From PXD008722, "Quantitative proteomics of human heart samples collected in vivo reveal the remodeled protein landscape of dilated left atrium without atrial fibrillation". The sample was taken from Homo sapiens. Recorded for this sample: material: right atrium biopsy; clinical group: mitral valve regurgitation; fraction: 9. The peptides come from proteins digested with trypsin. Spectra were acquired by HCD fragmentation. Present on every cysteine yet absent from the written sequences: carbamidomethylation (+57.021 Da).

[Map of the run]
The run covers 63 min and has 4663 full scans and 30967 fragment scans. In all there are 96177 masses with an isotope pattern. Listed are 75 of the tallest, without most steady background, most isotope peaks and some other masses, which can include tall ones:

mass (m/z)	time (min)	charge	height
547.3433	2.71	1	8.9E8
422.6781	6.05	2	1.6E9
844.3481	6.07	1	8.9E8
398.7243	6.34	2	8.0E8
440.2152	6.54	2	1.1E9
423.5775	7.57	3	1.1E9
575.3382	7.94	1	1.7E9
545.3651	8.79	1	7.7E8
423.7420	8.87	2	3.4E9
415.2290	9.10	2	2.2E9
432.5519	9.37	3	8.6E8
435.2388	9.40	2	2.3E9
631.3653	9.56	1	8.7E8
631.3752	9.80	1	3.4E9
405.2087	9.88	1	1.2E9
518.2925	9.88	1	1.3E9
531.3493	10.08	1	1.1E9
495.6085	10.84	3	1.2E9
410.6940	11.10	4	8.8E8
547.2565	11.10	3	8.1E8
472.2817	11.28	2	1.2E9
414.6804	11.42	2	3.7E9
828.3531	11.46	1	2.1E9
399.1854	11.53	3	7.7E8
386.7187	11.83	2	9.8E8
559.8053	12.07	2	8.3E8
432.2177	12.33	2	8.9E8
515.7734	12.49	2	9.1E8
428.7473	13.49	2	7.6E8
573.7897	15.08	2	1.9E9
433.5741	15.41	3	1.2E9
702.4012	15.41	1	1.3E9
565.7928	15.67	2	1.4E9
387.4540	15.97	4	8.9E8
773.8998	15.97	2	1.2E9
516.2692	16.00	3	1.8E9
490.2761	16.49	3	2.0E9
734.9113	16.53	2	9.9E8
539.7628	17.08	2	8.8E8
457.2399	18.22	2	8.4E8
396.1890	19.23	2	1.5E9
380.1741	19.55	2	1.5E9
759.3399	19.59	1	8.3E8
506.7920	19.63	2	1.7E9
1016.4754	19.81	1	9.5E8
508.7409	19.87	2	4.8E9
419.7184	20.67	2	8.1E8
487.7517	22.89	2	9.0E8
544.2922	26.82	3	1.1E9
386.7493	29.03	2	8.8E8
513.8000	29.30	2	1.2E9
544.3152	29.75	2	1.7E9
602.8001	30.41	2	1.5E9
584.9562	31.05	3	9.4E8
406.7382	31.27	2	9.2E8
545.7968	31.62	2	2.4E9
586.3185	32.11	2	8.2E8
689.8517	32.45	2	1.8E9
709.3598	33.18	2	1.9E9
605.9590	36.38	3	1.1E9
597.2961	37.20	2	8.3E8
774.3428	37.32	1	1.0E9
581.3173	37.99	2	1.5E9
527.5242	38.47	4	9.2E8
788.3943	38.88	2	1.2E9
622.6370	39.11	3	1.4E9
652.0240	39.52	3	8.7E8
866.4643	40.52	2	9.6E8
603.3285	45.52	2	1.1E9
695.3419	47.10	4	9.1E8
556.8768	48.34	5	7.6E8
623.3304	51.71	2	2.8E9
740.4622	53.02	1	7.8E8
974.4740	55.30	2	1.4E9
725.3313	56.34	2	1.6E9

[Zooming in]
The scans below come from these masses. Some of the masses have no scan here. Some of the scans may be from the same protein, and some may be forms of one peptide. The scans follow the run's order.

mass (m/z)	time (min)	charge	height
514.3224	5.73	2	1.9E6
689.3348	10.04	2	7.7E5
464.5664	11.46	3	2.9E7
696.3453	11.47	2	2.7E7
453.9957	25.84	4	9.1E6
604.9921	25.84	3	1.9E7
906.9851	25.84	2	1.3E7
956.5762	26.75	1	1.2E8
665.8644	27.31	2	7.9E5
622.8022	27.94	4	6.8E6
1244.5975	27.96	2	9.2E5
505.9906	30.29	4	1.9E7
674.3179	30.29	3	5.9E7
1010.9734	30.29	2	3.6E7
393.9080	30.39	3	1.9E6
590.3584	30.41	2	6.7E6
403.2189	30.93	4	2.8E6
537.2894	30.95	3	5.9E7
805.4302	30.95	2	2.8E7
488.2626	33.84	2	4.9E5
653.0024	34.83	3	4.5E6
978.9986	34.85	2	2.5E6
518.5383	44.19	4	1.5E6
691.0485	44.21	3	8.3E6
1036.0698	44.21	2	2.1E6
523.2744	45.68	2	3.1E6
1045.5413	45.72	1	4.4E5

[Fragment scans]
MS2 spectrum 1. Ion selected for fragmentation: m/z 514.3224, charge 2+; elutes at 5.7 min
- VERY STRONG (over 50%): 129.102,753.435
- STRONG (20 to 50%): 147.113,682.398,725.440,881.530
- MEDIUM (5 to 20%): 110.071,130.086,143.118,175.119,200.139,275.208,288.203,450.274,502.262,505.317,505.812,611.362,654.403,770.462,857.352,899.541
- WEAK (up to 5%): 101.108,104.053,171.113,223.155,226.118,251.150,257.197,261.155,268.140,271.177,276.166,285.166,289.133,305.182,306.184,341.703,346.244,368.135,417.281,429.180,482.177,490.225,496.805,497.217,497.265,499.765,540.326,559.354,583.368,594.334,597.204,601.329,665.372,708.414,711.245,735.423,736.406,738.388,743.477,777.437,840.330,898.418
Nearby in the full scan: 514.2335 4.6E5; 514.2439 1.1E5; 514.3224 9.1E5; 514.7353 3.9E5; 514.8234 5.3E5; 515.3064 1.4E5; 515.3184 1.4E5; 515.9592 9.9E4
Peak identities: {"147.113": "y(1)", "275.208": "y(2)", "346.244": "y(3)", "417.281": "y(4)", "559.354": "y(6)", "743.477": "y(8)", "285.166": "b(2)", "540.326": "b(5)", "611.362": "b(6)", "306.184": "b(6)^2", "682.398": "b(7)", "341.703": "b(7)^2", "753.435": "b(8)", "881.530": "b(9)", "129.102": "y(1)-H2O", "130.086": "y(1)-NH3", "257.197": "y(2)-H2O", "268.140": "b(2)-NH3", "594.334": "b(6)-NH3", "665.372": "b(7)-NH3", "735.423": "b(8)-H2O", "736.406": "b(8)-NH3", "583.368": "a(6)", "654.403": "a(7)", "725.440": "a(8)", "505.317": "prec-H2O^2", "505.812": "prec-NH3^2", "200.139": "int AK", "271.177": "int AAK", "101.108": "K immonium"}
Proposed peptides:
* QRALAAAAKK | almost certain

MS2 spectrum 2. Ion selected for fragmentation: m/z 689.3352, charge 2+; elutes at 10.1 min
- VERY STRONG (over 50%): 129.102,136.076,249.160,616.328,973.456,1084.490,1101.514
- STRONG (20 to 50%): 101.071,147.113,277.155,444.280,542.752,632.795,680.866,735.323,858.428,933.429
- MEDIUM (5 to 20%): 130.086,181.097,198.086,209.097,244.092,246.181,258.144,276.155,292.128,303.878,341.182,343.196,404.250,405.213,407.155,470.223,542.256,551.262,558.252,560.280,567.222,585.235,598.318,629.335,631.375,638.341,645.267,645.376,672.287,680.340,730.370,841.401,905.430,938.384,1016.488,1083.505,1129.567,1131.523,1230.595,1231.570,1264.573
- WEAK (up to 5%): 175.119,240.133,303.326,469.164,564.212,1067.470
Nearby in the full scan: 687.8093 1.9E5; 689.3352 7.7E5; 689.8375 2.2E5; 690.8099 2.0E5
Peak identities: {"147.113": "y(1)", "276.155": "y(2)", "404.250": "y(3)", "616.328": "y(5)", "730.370": "y(6)", "858.428": "y(7)", "973.456": "y(8)", "1101.514": "y(9)", "551.262": "y(9)^2", "1264.573": "y(10)", "632.795": "y(10)^2", "277.155": "b(2)", "405.213": "b(3)", "129.102": "y(1)-H2O", "130.086": "y(1)-NH3", "258.144": "y(2)-H2O", "598.318": "y(5)-H2O", "841.401": "y(7)-NH3", "1083.505": "y(9)-H2O", "542.256": "y(9)-H2O^2", "542.752": "b(9)-H2O^2", "249.160": "a(2)", "244.092": "int QD", "292.128": "int YQ", "341.182": "int PDK", "407.155": "int YQD", "470.223": "int PDKE", "101.071": "Q immonium", "136.076": "Y immonium"}
Proposed peptides:
* LYQDQNPDKEK | almost certain

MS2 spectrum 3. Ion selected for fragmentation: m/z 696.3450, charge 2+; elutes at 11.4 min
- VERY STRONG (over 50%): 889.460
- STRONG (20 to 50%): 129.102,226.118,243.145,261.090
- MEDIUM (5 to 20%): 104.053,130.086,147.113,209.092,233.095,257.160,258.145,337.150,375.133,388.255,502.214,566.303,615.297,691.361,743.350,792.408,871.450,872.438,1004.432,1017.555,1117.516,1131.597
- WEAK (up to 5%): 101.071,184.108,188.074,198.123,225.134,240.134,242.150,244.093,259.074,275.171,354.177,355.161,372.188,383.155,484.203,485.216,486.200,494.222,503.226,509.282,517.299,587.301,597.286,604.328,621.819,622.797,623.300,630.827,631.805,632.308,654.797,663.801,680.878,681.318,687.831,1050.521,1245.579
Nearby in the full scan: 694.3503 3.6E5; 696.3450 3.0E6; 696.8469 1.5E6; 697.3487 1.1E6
Peak identities: {"147.113": "y(1)", "275.171": "y(2)", "388.255": "y(3)", "517.299": "y(4)", "604.328": "y(5)", "691.361": "y(6)", "792.408": "y(7)", "889.460": "y(8)", "1017.555": "y(9)", "509.282": "y(9)^2", "1131.597": "y(10)", "566.303": "y(10)^2", "630.827": "y(11)^2", "261.090": "b(2)", "375.133": "b(3)", "503.226": "b(4)", "1004.432": "b(9)", "1117.516": "b(10)", "1245.579": "b(11)", "129.102": "y(1)-H2O", "130.086": "y(1)-NH3", "257.160": "y(2)-H2O", "258.145": "y(2)-NH3", "587.301": "y(5)-NH3", "871.450": "y(8)-H2O", "872.438": "y(8)-NH3", "621.819": "y(11)-H2O^2", "485.216": "b(4)-H2O", "486.200": "b(4)-NH3", "233.095": "a(2)", "687.831": "prec-NH3^2", "242.150": "int LQ", "243.145": "int NK", "244.093": "int EN", "354.177": "int ENK-H2O", "372.188": "int ENK", "502.214": "int PTSSE", "615.297": "int PTSSEL", "101.071": "Q immonium", "104.053": "M immonium"}
Proposed peptides:
* MENKPTSSELQK | almost certain

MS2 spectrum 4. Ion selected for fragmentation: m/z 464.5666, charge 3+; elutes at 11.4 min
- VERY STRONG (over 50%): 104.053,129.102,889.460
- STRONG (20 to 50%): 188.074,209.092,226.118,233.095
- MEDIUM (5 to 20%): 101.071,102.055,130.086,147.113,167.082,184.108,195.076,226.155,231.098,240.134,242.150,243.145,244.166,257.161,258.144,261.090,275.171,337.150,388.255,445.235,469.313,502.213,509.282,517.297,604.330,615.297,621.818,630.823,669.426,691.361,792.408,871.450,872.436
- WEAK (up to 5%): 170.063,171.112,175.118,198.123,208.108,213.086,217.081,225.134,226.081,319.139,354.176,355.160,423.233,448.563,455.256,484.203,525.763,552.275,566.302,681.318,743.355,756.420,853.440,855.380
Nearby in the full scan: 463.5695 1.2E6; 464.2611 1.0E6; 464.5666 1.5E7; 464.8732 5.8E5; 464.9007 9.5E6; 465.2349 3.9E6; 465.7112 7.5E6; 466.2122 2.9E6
The same neutral mass as scan 3, in a different charge state and at about the same time. The peaks in common include scan 3's y(4), y(5), y(6), y(7), y(8), y(9)^2, y(10)^2 and y(11)^2.
Peak identities: {"147.113": "y(1)", "275.171": "y(2)", "388.255": "y(3)", "517.297": "y(4)", "604.330": "y(5)", "691.361": "y(6)", "792.408": "y(7)", "889.460": "y(8)", "445.235": "y(8)^2", "509.282": "y(9)^2", "566.302": "y(10)^2", "630.823": "y(11)^2", "261.090": "b(2)", "129.102": "y(1)-H2O", "130.086": "y(1)-NH3", "257.161": "y(2)-H2O", "258.144": "y(2)-NH3", "871.450": "y(8)-H2O", "872.436": "y(8)-NH3", "621.818": "y(11)-H2O^2", "233.095": "a(2)", "217.081": "int SE", "226.155": "int KP", "242.150": "int LQ", "243.145": "int NK", "502.213": "int PTSSE", "615.297": "int PTSSEL", "101.071": "Q immonium", "102.055": "E immonium", "104.053": "M immonium"}
Proposed peptides:
* MENKPTSSELQK | almost certain

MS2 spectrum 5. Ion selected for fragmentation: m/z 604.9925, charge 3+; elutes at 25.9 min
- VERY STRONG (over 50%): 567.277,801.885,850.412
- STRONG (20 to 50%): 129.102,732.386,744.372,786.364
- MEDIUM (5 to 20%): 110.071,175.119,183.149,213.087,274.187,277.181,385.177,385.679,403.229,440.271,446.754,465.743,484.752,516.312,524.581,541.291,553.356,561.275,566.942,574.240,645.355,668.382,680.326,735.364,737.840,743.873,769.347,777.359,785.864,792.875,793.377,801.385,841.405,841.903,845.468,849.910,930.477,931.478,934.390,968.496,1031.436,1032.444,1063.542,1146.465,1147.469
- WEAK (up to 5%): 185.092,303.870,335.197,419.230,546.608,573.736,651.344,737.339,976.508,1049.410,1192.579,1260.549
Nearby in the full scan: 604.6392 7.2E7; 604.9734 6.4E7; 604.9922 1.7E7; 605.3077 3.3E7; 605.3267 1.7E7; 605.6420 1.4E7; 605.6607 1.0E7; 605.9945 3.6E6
Peak identities: {"175.119": "y(1)", "274.187": "y(2)", "403.229": "y(3)", "516.312": "y(4)", "645.355": "y(5)", "732.386": "y(6)", "845.468": "y(7)", "976.508": "y(8)", "1063.542": "y(9)", "1192.579": "y(10)", "419.230": "b(7)^2", "968.496": "b(8)", "484.752": "b(8)^2", "541.291": "b(9)^2", "110.071": "H immonium"}
Proposed peptides:
* LKNKHESMISELEVR | almost certain
Probable co-eluting peptide: IPDGERVDFDDIHRK, 3+, precursor 604.64. Ions: y(3) 440.271, y(4) 553.356, y(5) 668.382, y(7) 930.477

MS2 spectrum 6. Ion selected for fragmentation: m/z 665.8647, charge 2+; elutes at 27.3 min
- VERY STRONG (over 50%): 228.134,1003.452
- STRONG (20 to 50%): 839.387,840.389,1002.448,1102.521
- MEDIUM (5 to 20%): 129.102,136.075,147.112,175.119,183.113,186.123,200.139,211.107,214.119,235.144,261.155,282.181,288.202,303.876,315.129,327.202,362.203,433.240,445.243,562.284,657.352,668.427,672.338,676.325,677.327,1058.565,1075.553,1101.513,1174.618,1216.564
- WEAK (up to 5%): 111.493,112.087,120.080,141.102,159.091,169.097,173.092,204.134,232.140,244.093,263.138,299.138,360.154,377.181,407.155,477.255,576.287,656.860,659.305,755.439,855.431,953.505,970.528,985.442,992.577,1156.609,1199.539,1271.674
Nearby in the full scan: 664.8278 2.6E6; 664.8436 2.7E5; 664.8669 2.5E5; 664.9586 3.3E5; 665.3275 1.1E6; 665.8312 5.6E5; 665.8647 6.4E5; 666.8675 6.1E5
Peak identities: {"175.119": "y(1)", "576.287": "y(4)", "1075.553": "y(9)", "1174.618": "y(10)", "755.439": "b(7)", "970.528": "b(9)", "1156.609": "b(10)", "953.505": "b(9)-NH3", "477.255": "b(9)-NH3^2", "656.860": "prec-H2O^2", "657.352": "prec-NH3^2", "112.087": "R-NH3 immonium", "159.091": "W immonium"}
Proposed peptides:
* RVSAIVEQSWR | highly likely
Probable co-eluting peptide: INVYYNEATGGK, 2+, precursor 664.83. Ions: y(1) 147.112, y(2) 204.134, b(2) 228.134, y(3) 261.155, b(3) 327.202, y(4) 362.203, y(5) 433.240, y(6) 562.284, y(7) 676.325, y(8) 839.387, y(9) 1002.448, y(10) 1101.513

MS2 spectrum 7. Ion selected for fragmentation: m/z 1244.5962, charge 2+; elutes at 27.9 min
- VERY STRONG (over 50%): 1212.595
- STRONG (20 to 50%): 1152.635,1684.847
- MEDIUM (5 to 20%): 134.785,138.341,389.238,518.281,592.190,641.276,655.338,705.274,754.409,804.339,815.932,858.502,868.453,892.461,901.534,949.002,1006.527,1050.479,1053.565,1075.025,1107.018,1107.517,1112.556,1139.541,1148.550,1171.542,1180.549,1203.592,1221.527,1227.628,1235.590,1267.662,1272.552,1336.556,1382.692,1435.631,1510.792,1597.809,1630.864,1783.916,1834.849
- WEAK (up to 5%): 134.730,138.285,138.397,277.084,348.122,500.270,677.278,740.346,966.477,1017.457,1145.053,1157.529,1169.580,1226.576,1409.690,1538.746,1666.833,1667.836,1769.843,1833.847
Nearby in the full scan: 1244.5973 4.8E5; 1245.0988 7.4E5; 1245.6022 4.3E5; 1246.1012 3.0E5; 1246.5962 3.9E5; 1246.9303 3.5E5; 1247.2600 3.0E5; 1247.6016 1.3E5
Peak identities: {"389.238": "y(3)", "518.281": "y(4)", "655.338": "y(5)", "754.409": "y(6)", "868.453": "y(7)", "1053.565": "y(9)", "1152.635": "y(10)", "1267.662": "y(11)", "1382.692": "y(12)", "1510.792": "y(13)", "1597.809": "y(14)", "1684.847": "y(15)", "1783.916": "y(16)", "892.461": "y(16)^2", "949.002": "y(17)^2", "348.122": "b(3)", "592.190": "b(5)", "705.274": "b(6)", "804.339": "b(7)", "1221.527": "b(11)", "1336.556": "b(12)", "1435.631": "b(13)", "1833.847": "b(17)", "1050.479": "b(19)^2", "1107.018": "b(20)^2", "1171.542": "b(21)^2", "500.270": "y(4)-H2O", "1666.833": "y(15)-H2O", "1667.836": "y(15)-NH3", "641.276": "b(6)-CH4SO", "740.346": "b(7)-CH4SO", "1157.529": "b(11)-CH4SO", "1272.552": "b(12)-CH4SO", "1769.843": "b(17)-CH4SO", "677.278": "a(6)", "1212.595": "prec-CH4SO^2", "1235.590": "prec-H2O^2", "277.084": "int EM(+15.99)", "1107.517": "b(20)^2 M+1", "1834.849": "b(17) M+1"}
Proposed peptides:
* AEM(+15.99)EDLVSSKDDVGKNVHELEK | almost certain

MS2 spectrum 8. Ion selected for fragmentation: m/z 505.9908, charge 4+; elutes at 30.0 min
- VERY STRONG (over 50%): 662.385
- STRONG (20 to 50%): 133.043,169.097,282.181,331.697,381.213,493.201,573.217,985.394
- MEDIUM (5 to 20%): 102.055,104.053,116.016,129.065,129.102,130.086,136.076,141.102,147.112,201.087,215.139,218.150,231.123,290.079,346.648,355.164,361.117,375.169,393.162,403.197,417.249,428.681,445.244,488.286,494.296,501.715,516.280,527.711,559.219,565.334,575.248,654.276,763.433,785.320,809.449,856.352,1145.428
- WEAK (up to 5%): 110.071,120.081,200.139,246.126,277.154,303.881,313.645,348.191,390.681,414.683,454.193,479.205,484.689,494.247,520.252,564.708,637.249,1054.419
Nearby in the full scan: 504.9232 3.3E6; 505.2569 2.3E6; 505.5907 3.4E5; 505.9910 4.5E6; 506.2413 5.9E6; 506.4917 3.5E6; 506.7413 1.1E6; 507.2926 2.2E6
Peak identities: {"147.112": "y(1)", "218.150": "y(2)", "381.213": "y(3)", "494.296": "y(4)", "565.334": "y(5)", "662.385": "y(6)", "331.697": "y(6)^2", "763.433": "y(7)", "494.247": "b(4)", "654.276": "b(5)", "785.320": "b(6)", "393.162": "b(6)^2", "856.352": "b(7)", "428.681": "b(7)^2", "985.394": "b(8)", "493.201": "b(8)^2", "1145.428": "b(9)", "573.217": "b(9)^2", "129.102": "y(1)-H2O", "130.086": "y(1)-NH3", "200.139": "y(2)-H2O", "637.249": "b(5)-NH3", "484.689": "b(8)-NH3^2", "564.708": "b(9)-NH3^2", "141.102": "int PA-CO", "169.097": "int PA", "201.087": "int AE", "215.139": "int LT", "277.154": "int IY", "282.181": "int PAI", "290.079": "int EC", "348.191": "int AIY", "361.117": "int AEC", "375.169": "int CLT", "445.244": "int PAIY", "516.280": "int PAIYA", "102.055": "E immonium", "104.053": "M immonium", "110.071": "H immonium", "133.043": "C(cam) immonium", "136.076": "Y immonium"}
Proposed peptides:
* KHNNCMAECLTPAIYAK | almost certain

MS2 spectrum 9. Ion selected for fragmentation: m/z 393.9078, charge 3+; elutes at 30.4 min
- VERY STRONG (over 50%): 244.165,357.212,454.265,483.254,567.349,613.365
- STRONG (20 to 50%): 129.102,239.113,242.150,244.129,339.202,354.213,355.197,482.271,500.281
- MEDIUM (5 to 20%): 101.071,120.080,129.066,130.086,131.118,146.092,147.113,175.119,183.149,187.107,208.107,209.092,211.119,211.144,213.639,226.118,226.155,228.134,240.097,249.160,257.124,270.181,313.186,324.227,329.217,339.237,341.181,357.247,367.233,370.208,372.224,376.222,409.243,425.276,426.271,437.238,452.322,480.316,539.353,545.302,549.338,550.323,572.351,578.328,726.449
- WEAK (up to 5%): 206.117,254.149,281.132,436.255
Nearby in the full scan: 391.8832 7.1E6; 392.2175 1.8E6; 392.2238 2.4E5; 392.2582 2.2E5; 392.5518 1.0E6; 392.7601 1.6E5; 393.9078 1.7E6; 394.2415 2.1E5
Peak identities: {"147.113": "y(1)", "244.165": "y(2)", "372.224": "y(3)", "500.281": "y(4)", "613.365": "y(5)", "726.449": "y(6)", "244.129": "b(2)", "357.212": "b(3)", "454.265": "b(4)", "567.349": "b(5)", "129.102": "y(1)-H2O", "130.086": "y(1)-NH3", "226.155": "y(2)-H2O", "354.213": "y(3)-H2O", "355.197": "y(3)-NH3", "482.271": "y(4)-H2O", "483.254": "y(4)-NH3", "226.118": "b(2)-H2O", "339.202": "b(3)-H2O", "436.255": "b(4)-H2O", "437.238": "b(4)-NH3", "549.338": "b(5)-H2O", "550.323": "b(5)-NH3", "329.217": "a(3)", "426.271": "a(4)", "539.353": "a(5)", "183.149": "int IP-CO", "211.144": "int IP", "242.150": "int LQ", "257.124": "int QQ", "324.227": "int IPL", "339.237": "int KIP", "370.208": "int LQQ", "452.322": "int KIPL", "101.071": "Q immonium"}
Proposed peptides:
* DKIPLLQQPK | almost certain

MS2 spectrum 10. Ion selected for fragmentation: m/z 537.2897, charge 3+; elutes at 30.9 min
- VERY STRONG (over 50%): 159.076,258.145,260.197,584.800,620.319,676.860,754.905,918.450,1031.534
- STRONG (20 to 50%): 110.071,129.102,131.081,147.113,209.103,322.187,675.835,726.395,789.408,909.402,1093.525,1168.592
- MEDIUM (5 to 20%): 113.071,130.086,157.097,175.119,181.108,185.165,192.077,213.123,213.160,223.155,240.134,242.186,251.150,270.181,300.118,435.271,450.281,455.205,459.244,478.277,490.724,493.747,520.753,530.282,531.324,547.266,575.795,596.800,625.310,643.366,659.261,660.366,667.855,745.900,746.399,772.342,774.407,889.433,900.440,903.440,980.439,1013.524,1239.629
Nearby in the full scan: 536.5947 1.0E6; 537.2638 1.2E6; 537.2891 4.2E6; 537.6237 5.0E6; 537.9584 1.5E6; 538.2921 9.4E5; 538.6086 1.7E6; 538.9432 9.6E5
Peak identities: {"147.113": "y(1)", "260.197": "y(2)", "531.324": "y(4)", "660.366": "y(5)", "789.408": "y(6)", "918.450": "y(7)", "1031.534": "y(8)", "1168.592": "y(9)", "584.800": "y(9)^2", "1239.629": "y(10)", "620.319": "y(10)^2", "676.860": "y(11)^2", "726.395": "y(12)^2", "754.905": "y(13)^2", "159.076": "b(2)", "258.145": "b(3)", "675.835": "b(12)^2", "129.102": "y(1)-H2O", "130.086": "y(1)-NH3", "242.186": "y(2)-H2O", "900.440": "y(7)-H2O", "1013.524": "y(8)-H2O", "575.795": "y(9)-H2O^2", "667.855": "y(11)-H2O^2", "745.900": "y(13)-H2O^2", "746.399": "y(13)-NH3^2", "240.134": "b(3)-H2O", "131.081": "a(2)", "157.097": "int GV", "181.108": "int AH-CO", "185.165": "int VL-CO", "209.103": "int AH", "213.160": "int VL", "223.155": "int HL-CO", "251.150": "int HL", "270.181": "int GVL", "322.187": "int LAH", "435.271": "int LAHL", "110.071": "H immonium"}
Proposed peptides:
* TGVLAHLEEERDLK | almost certain

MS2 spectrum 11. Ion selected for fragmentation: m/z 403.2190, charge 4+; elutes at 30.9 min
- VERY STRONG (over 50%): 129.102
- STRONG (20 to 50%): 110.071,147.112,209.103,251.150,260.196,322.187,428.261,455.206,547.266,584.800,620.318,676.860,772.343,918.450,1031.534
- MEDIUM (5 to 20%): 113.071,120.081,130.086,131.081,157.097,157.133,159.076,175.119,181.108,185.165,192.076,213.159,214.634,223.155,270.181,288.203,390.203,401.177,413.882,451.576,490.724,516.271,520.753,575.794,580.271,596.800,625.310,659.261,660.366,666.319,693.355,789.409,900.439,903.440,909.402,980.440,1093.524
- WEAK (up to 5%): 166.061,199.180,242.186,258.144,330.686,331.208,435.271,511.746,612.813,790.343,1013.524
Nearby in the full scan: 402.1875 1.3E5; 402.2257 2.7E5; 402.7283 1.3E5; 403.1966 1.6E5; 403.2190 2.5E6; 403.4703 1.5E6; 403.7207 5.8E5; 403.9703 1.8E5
The same neutral mass as scan 10, in a different charge state and at about the same time. Recurring here: that scan's y(2), y(5), y(6), y(7), y(8), y(9)^2, y(10)^2 and y(11)^2.
Peak identities: {"147.112": "y(1)", "260.196": "y(2)", "660.366": "y(5)", "330.686": "y(5)^2", "789.409": "y(6)", "918.450": "y(7)", "1031.534": "y(8)", "516.271": "y(8)^2", "584.800": "y(9)^2", "390.203": "y(9)^3", "620.318": "y(10)^2", "413.882": "y(10)^3", "676.860": "y(11)^2", "451.576": "y(11)^3", "159.076": "b(2)", "258.144": "b(3)", "129.102": "y(1)-H2O", "130.086": "y(1)-NH3", "242.186": "y(2)-H2O", "900.439": "y(7)-H2O", "1013.524": "y(8)-H2O", "575.794": "y(9)-H2O^2", "131.081": "a(2)", "157.097": "int GV", "181.108": "int AH-CO", "185.165": "int VL-CO", "209.103": "int AH", "213.159": "int VL", "223.155": "int HL-CO", "251.150": "int HL", "270.181": "int GVL", "322.187": "int LAH", "401.177": "int ERD", "435.271": "int LAHL", "110.071": "H immonium"}
Proposed peptides:
* TGVLAHLEEERDLK | almost certain

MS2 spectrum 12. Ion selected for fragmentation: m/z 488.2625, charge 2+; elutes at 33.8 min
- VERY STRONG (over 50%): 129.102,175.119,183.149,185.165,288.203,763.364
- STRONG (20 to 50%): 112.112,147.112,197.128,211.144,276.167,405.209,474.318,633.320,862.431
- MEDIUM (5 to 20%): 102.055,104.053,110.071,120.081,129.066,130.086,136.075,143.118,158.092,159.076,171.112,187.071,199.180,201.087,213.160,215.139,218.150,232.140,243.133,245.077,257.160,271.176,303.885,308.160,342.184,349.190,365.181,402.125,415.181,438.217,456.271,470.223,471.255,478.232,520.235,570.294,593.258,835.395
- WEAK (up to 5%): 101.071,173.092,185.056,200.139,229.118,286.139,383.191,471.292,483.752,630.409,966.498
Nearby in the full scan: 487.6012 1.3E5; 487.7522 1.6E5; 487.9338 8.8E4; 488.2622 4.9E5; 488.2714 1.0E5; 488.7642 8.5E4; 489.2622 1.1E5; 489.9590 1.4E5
Peak identities: {"147.112": "y(1)", "218.150": "y(2)", "349.190": "y(3)", "478.232": "y(4)", "593.258": "y(5)", "763.364": "y(7)", "862.431": "y(8)", "213.160": "b(2)", "129.102": "y(1)-H2O", "130.086": "y(1)-NH3", "200.139": "y(2)-H2O", "185.165": "a(2)", "286.139": "int GLD", "415.181": "int GLDQ(+0.98)", "104.053": "M immonium"}
Proposed peptides:
* IVGLDQ(+0.98)MAK | almost certain

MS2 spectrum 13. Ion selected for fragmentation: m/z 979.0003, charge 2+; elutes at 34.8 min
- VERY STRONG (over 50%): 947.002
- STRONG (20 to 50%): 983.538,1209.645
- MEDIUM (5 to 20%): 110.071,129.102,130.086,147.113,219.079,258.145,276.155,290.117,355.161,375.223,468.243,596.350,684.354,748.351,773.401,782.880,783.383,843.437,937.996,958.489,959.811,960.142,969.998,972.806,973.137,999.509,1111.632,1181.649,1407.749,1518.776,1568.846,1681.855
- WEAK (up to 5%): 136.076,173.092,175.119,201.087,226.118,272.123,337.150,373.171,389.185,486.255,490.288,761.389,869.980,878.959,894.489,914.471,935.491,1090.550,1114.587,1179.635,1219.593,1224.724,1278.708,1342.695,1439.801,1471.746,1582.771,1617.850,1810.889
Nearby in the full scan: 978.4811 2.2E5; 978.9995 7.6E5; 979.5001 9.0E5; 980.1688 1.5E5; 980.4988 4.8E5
Peak identities: {"147.113": "y(1)", "276.155": "y(2)", "375.223": "y(3)", "748.351": "y(6)", "958.489": "y(8)", "1114.587": "y(9)", "1342.695": "y(11)", "1471.746": "y(12)", "843.437": "y(14)^2", "878.959": "y(15)^2", "914.471": "y(16)^2", "201.087": "b(2)", "272.123": "b(3)", "373.171": "b(4)", "486.255": "b(5)", "999.509": "b(9)", "1209.645": "b(11)", "1582.771": "b(14)", "1681.855": "b(15)", "1810.889": "b(16)", "129.102": "y(1)-H2O", "130.086": "y(1)-NH3", "258.145": "y(2)-H2O", "684.354": "y(6)-CH4SO", "894.489": "y(8)-CH4SO", "1179.635": "y(10)-CH4SO", "1278.708": "y(11)-CH4SO", "1407.749": "y(12)-CH4SO", "355.161": "b(4)-H2O", "468.243": "b(5)-H2O", "1518.776": "b(14)-CH4SO", "782.880": "b(14)-H2O^2", "783.383": "b(14)-NH3^2", "1617.850": "b(15)-CH4SO", "173.092": "a(2)", "1181.649": "a(11)", "947.002": "prec-CH4SO^2", "969.998": "prec-H2O^2"}
Proposed peptides:
* EAATLEVERPLPM(+15.99)EVEK | almost certain

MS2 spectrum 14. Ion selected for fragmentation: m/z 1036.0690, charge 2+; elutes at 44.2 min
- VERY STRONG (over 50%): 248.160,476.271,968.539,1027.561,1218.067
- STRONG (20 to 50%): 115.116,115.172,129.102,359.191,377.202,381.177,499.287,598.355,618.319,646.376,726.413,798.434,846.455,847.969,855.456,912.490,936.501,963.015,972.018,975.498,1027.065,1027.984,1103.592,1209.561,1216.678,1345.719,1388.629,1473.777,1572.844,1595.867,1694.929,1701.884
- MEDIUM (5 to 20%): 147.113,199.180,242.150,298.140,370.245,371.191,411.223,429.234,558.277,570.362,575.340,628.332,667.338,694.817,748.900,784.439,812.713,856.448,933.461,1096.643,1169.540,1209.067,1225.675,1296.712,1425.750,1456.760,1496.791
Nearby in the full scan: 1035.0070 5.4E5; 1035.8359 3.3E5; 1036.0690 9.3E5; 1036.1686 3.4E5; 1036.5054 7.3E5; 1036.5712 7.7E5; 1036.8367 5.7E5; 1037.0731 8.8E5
Peak identities: {"147.113": "y(1)", "248.160": "y(2)", "377.202": "y(3)", "476.271": "y(4)", "575.340": "y(5)", "646.376": "y(6)", "846.455": "y(8)", "975.498": "y(9)", "1103.592": "y(10)", "1216.678": "y(11)", "1345.719": "y(12)", "1473.777": "y(13)", "1572.844": "y(14)", "1701.884": "y(15)", "936.501": "y(17)^2", "972.018": "y(18)^2", "370.245": "b(4)", "499.287": "b(5)", "598.355": "b(6)", "726.413": "b(7)", "855.456": "b(8)", "968.539": "b(9)", "1096.643": "b(10)", "1225.675": "b(11)", "1296.712": "b(12)", "1425.750": "b(13)", "1496.791": "b(14)", "748.900": "b(14)^2", "1595.867": "b(15)", "798.434": "b(15)^2", "1694.929": "b(16)", "847.969": "b(16)^2", "912.490": "b(17)^2", "963.015": "b(18)^2", "129.102": "y(1)-H2O", "359.191": "y(3)-H2O", "1456.760": "y(13)-NH3", "570.362": "a(6)", "1027.065": "prec-H2O^2", "1027.561": "prec-NH3^2", "242.150": "int AGI", "371.191": "int QEI", "429.234": "int VVET"}
Proposed peptides:
* KAGIEVQEIKEAEAVVETK | almost certain

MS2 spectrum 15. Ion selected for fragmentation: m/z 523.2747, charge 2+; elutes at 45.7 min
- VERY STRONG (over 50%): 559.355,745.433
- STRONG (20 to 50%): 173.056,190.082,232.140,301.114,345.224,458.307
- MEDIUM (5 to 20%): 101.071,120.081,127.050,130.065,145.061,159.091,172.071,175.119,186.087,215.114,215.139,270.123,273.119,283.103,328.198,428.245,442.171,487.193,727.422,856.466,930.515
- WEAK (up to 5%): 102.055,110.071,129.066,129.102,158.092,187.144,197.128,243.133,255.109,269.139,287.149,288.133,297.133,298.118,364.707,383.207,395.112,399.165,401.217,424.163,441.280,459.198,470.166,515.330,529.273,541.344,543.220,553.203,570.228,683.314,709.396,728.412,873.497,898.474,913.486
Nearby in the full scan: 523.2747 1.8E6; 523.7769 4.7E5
Peak identities: {"175.119": "y(1)", "232.140": "y(2)", "345.224": "y(3)", "458.307": "y(4)", "559.355": "y(5)", "745.433": "y(6)", "873.497": "y(7)", "930.515": "y(8)", "173.056": "b(2)", "301.114": "b(3)", "487.193": "b(4)", "158.092": "y(1)-NH3", "215.114": "y(2)-NH3", "328.198": "y(3)-NH3", "441.280": "y(4)-NH3", "541.344": "y(5)-H2O", "727.422": "y(6)-H2O", "728.412": "y(6)-NH3", "364.707": "y(6)-NH3^2", "856.466": "y(7)-NH3", "428.245": "y(7)-H2O^2", "913.486": "y(8)-NH3", "283.103": "b(3)-H2O", "470.166": "b(4)-NH3", "570.228": "b(5)-H2O", "683.314": "b(6)-H2O", "145.061": "a(2)", "273.119": "a(3)", "459.198": "a(4)", "186.087": "int GQ", "187.144": "int TL-CO", "197.128": "int TL-H2O", "215.139": "int TL", "270.123": "int WT-H2O", "288.133": "int WT", "383.207": "int WTL-H2O", "401.217": "int WTL", "529.273": "int QWTL", "101.071": "Q immonium", "159.091": "W immonium"}
Proposed peptides:
* N(+0.98)GQWTLIGR | almost certain

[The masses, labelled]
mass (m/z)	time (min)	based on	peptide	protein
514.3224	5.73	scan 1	QRALAAAAKK	MYH11
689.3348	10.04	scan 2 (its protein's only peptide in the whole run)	LYQDQNPDKEK	GNA14 (rests on one peptide)
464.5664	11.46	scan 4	MENKPTSSELQK	PAM
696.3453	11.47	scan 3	MENKPTSSELQK	PAM
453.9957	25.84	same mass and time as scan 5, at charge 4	LKNKHESMISELEVR	MYH11
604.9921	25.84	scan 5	LKNKHESMISELEVR	MYH11
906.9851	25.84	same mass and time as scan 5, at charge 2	LKNKHESMISELEVR	MYH11
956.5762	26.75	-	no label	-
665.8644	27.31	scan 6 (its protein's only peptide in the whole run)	RVSAIVEQSWR	UBE2A (rests on one peptide)
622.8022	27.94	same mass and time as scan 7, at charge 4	AEM(+15.99)EDLVSSKDDVGKNVHELEK	MYH11
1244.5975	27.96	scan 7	AEM(+15.99)EDLVSSKDDVGKNVHELEK	MYH11
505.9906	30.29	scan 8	KHNNCMAECLTPAIYAK	CKMT2
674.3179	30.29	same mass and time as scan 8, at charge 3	KHNNCMAECLTPAIYAK	CKMT2
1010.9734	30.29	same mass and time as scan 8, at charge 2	KHNNCMAECLTPAIYAK	CKMT2
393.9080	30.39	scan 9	DKIPLLQQPK	PAM
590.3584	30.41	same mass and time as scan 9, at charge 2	DKIPLLQQPK	PAM
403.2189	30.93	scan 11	TGVLAHLEEERDLK	MYH11
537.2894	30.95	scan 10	TGVLAHLEEERDLK	MYH11
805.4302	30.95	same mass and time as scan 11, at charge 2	TGVLAHLEEERDLK	MYH11
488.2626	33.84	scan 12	IVGLDQ(+0.98)MAK	MYH11
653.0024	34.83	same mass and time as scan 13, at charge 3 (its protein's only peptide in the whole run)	EAATLEVERPLPM(+15.99)EVEK	HDGF (rests on one peptide)
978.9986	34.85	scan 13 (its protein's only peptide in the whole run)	EAATLEVERPLPM(+15.99)EVEK	HDGF (rests on one peptide)
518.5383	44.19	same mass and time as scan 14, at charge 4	KAGIEVQEIKEAEAVVETK	PAM
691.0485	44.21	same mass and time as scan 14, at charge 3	KAGIEVQEIKEAEAVVETK	PAM
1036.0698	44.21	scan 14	KAGIEVQEIKEAEAVVETK	PAM
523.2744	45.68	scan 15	N(+0.98)GQWTLIGR	PAM
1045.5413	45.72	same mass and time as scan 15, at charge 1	N(+0.98)GQWTLIGR	PAM

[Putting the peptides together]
- Scans 1, 5, 7, 10, 11 and 12: 5 peptides of Myosin-11 (MYH11, P35749). These scans cover residues 625-633, 772-785, 1028-1042, 1511-1532 and 1611-1620 of its 1972 residues.
- Scans 3, 4, 9, 14 and 15: 4 peptides of Peptidyl-glycine alpha-amidating monooxygenase (PAM, P19021). These scans cover residues 252-260, 369-378 and 819-849 of its 973 residues.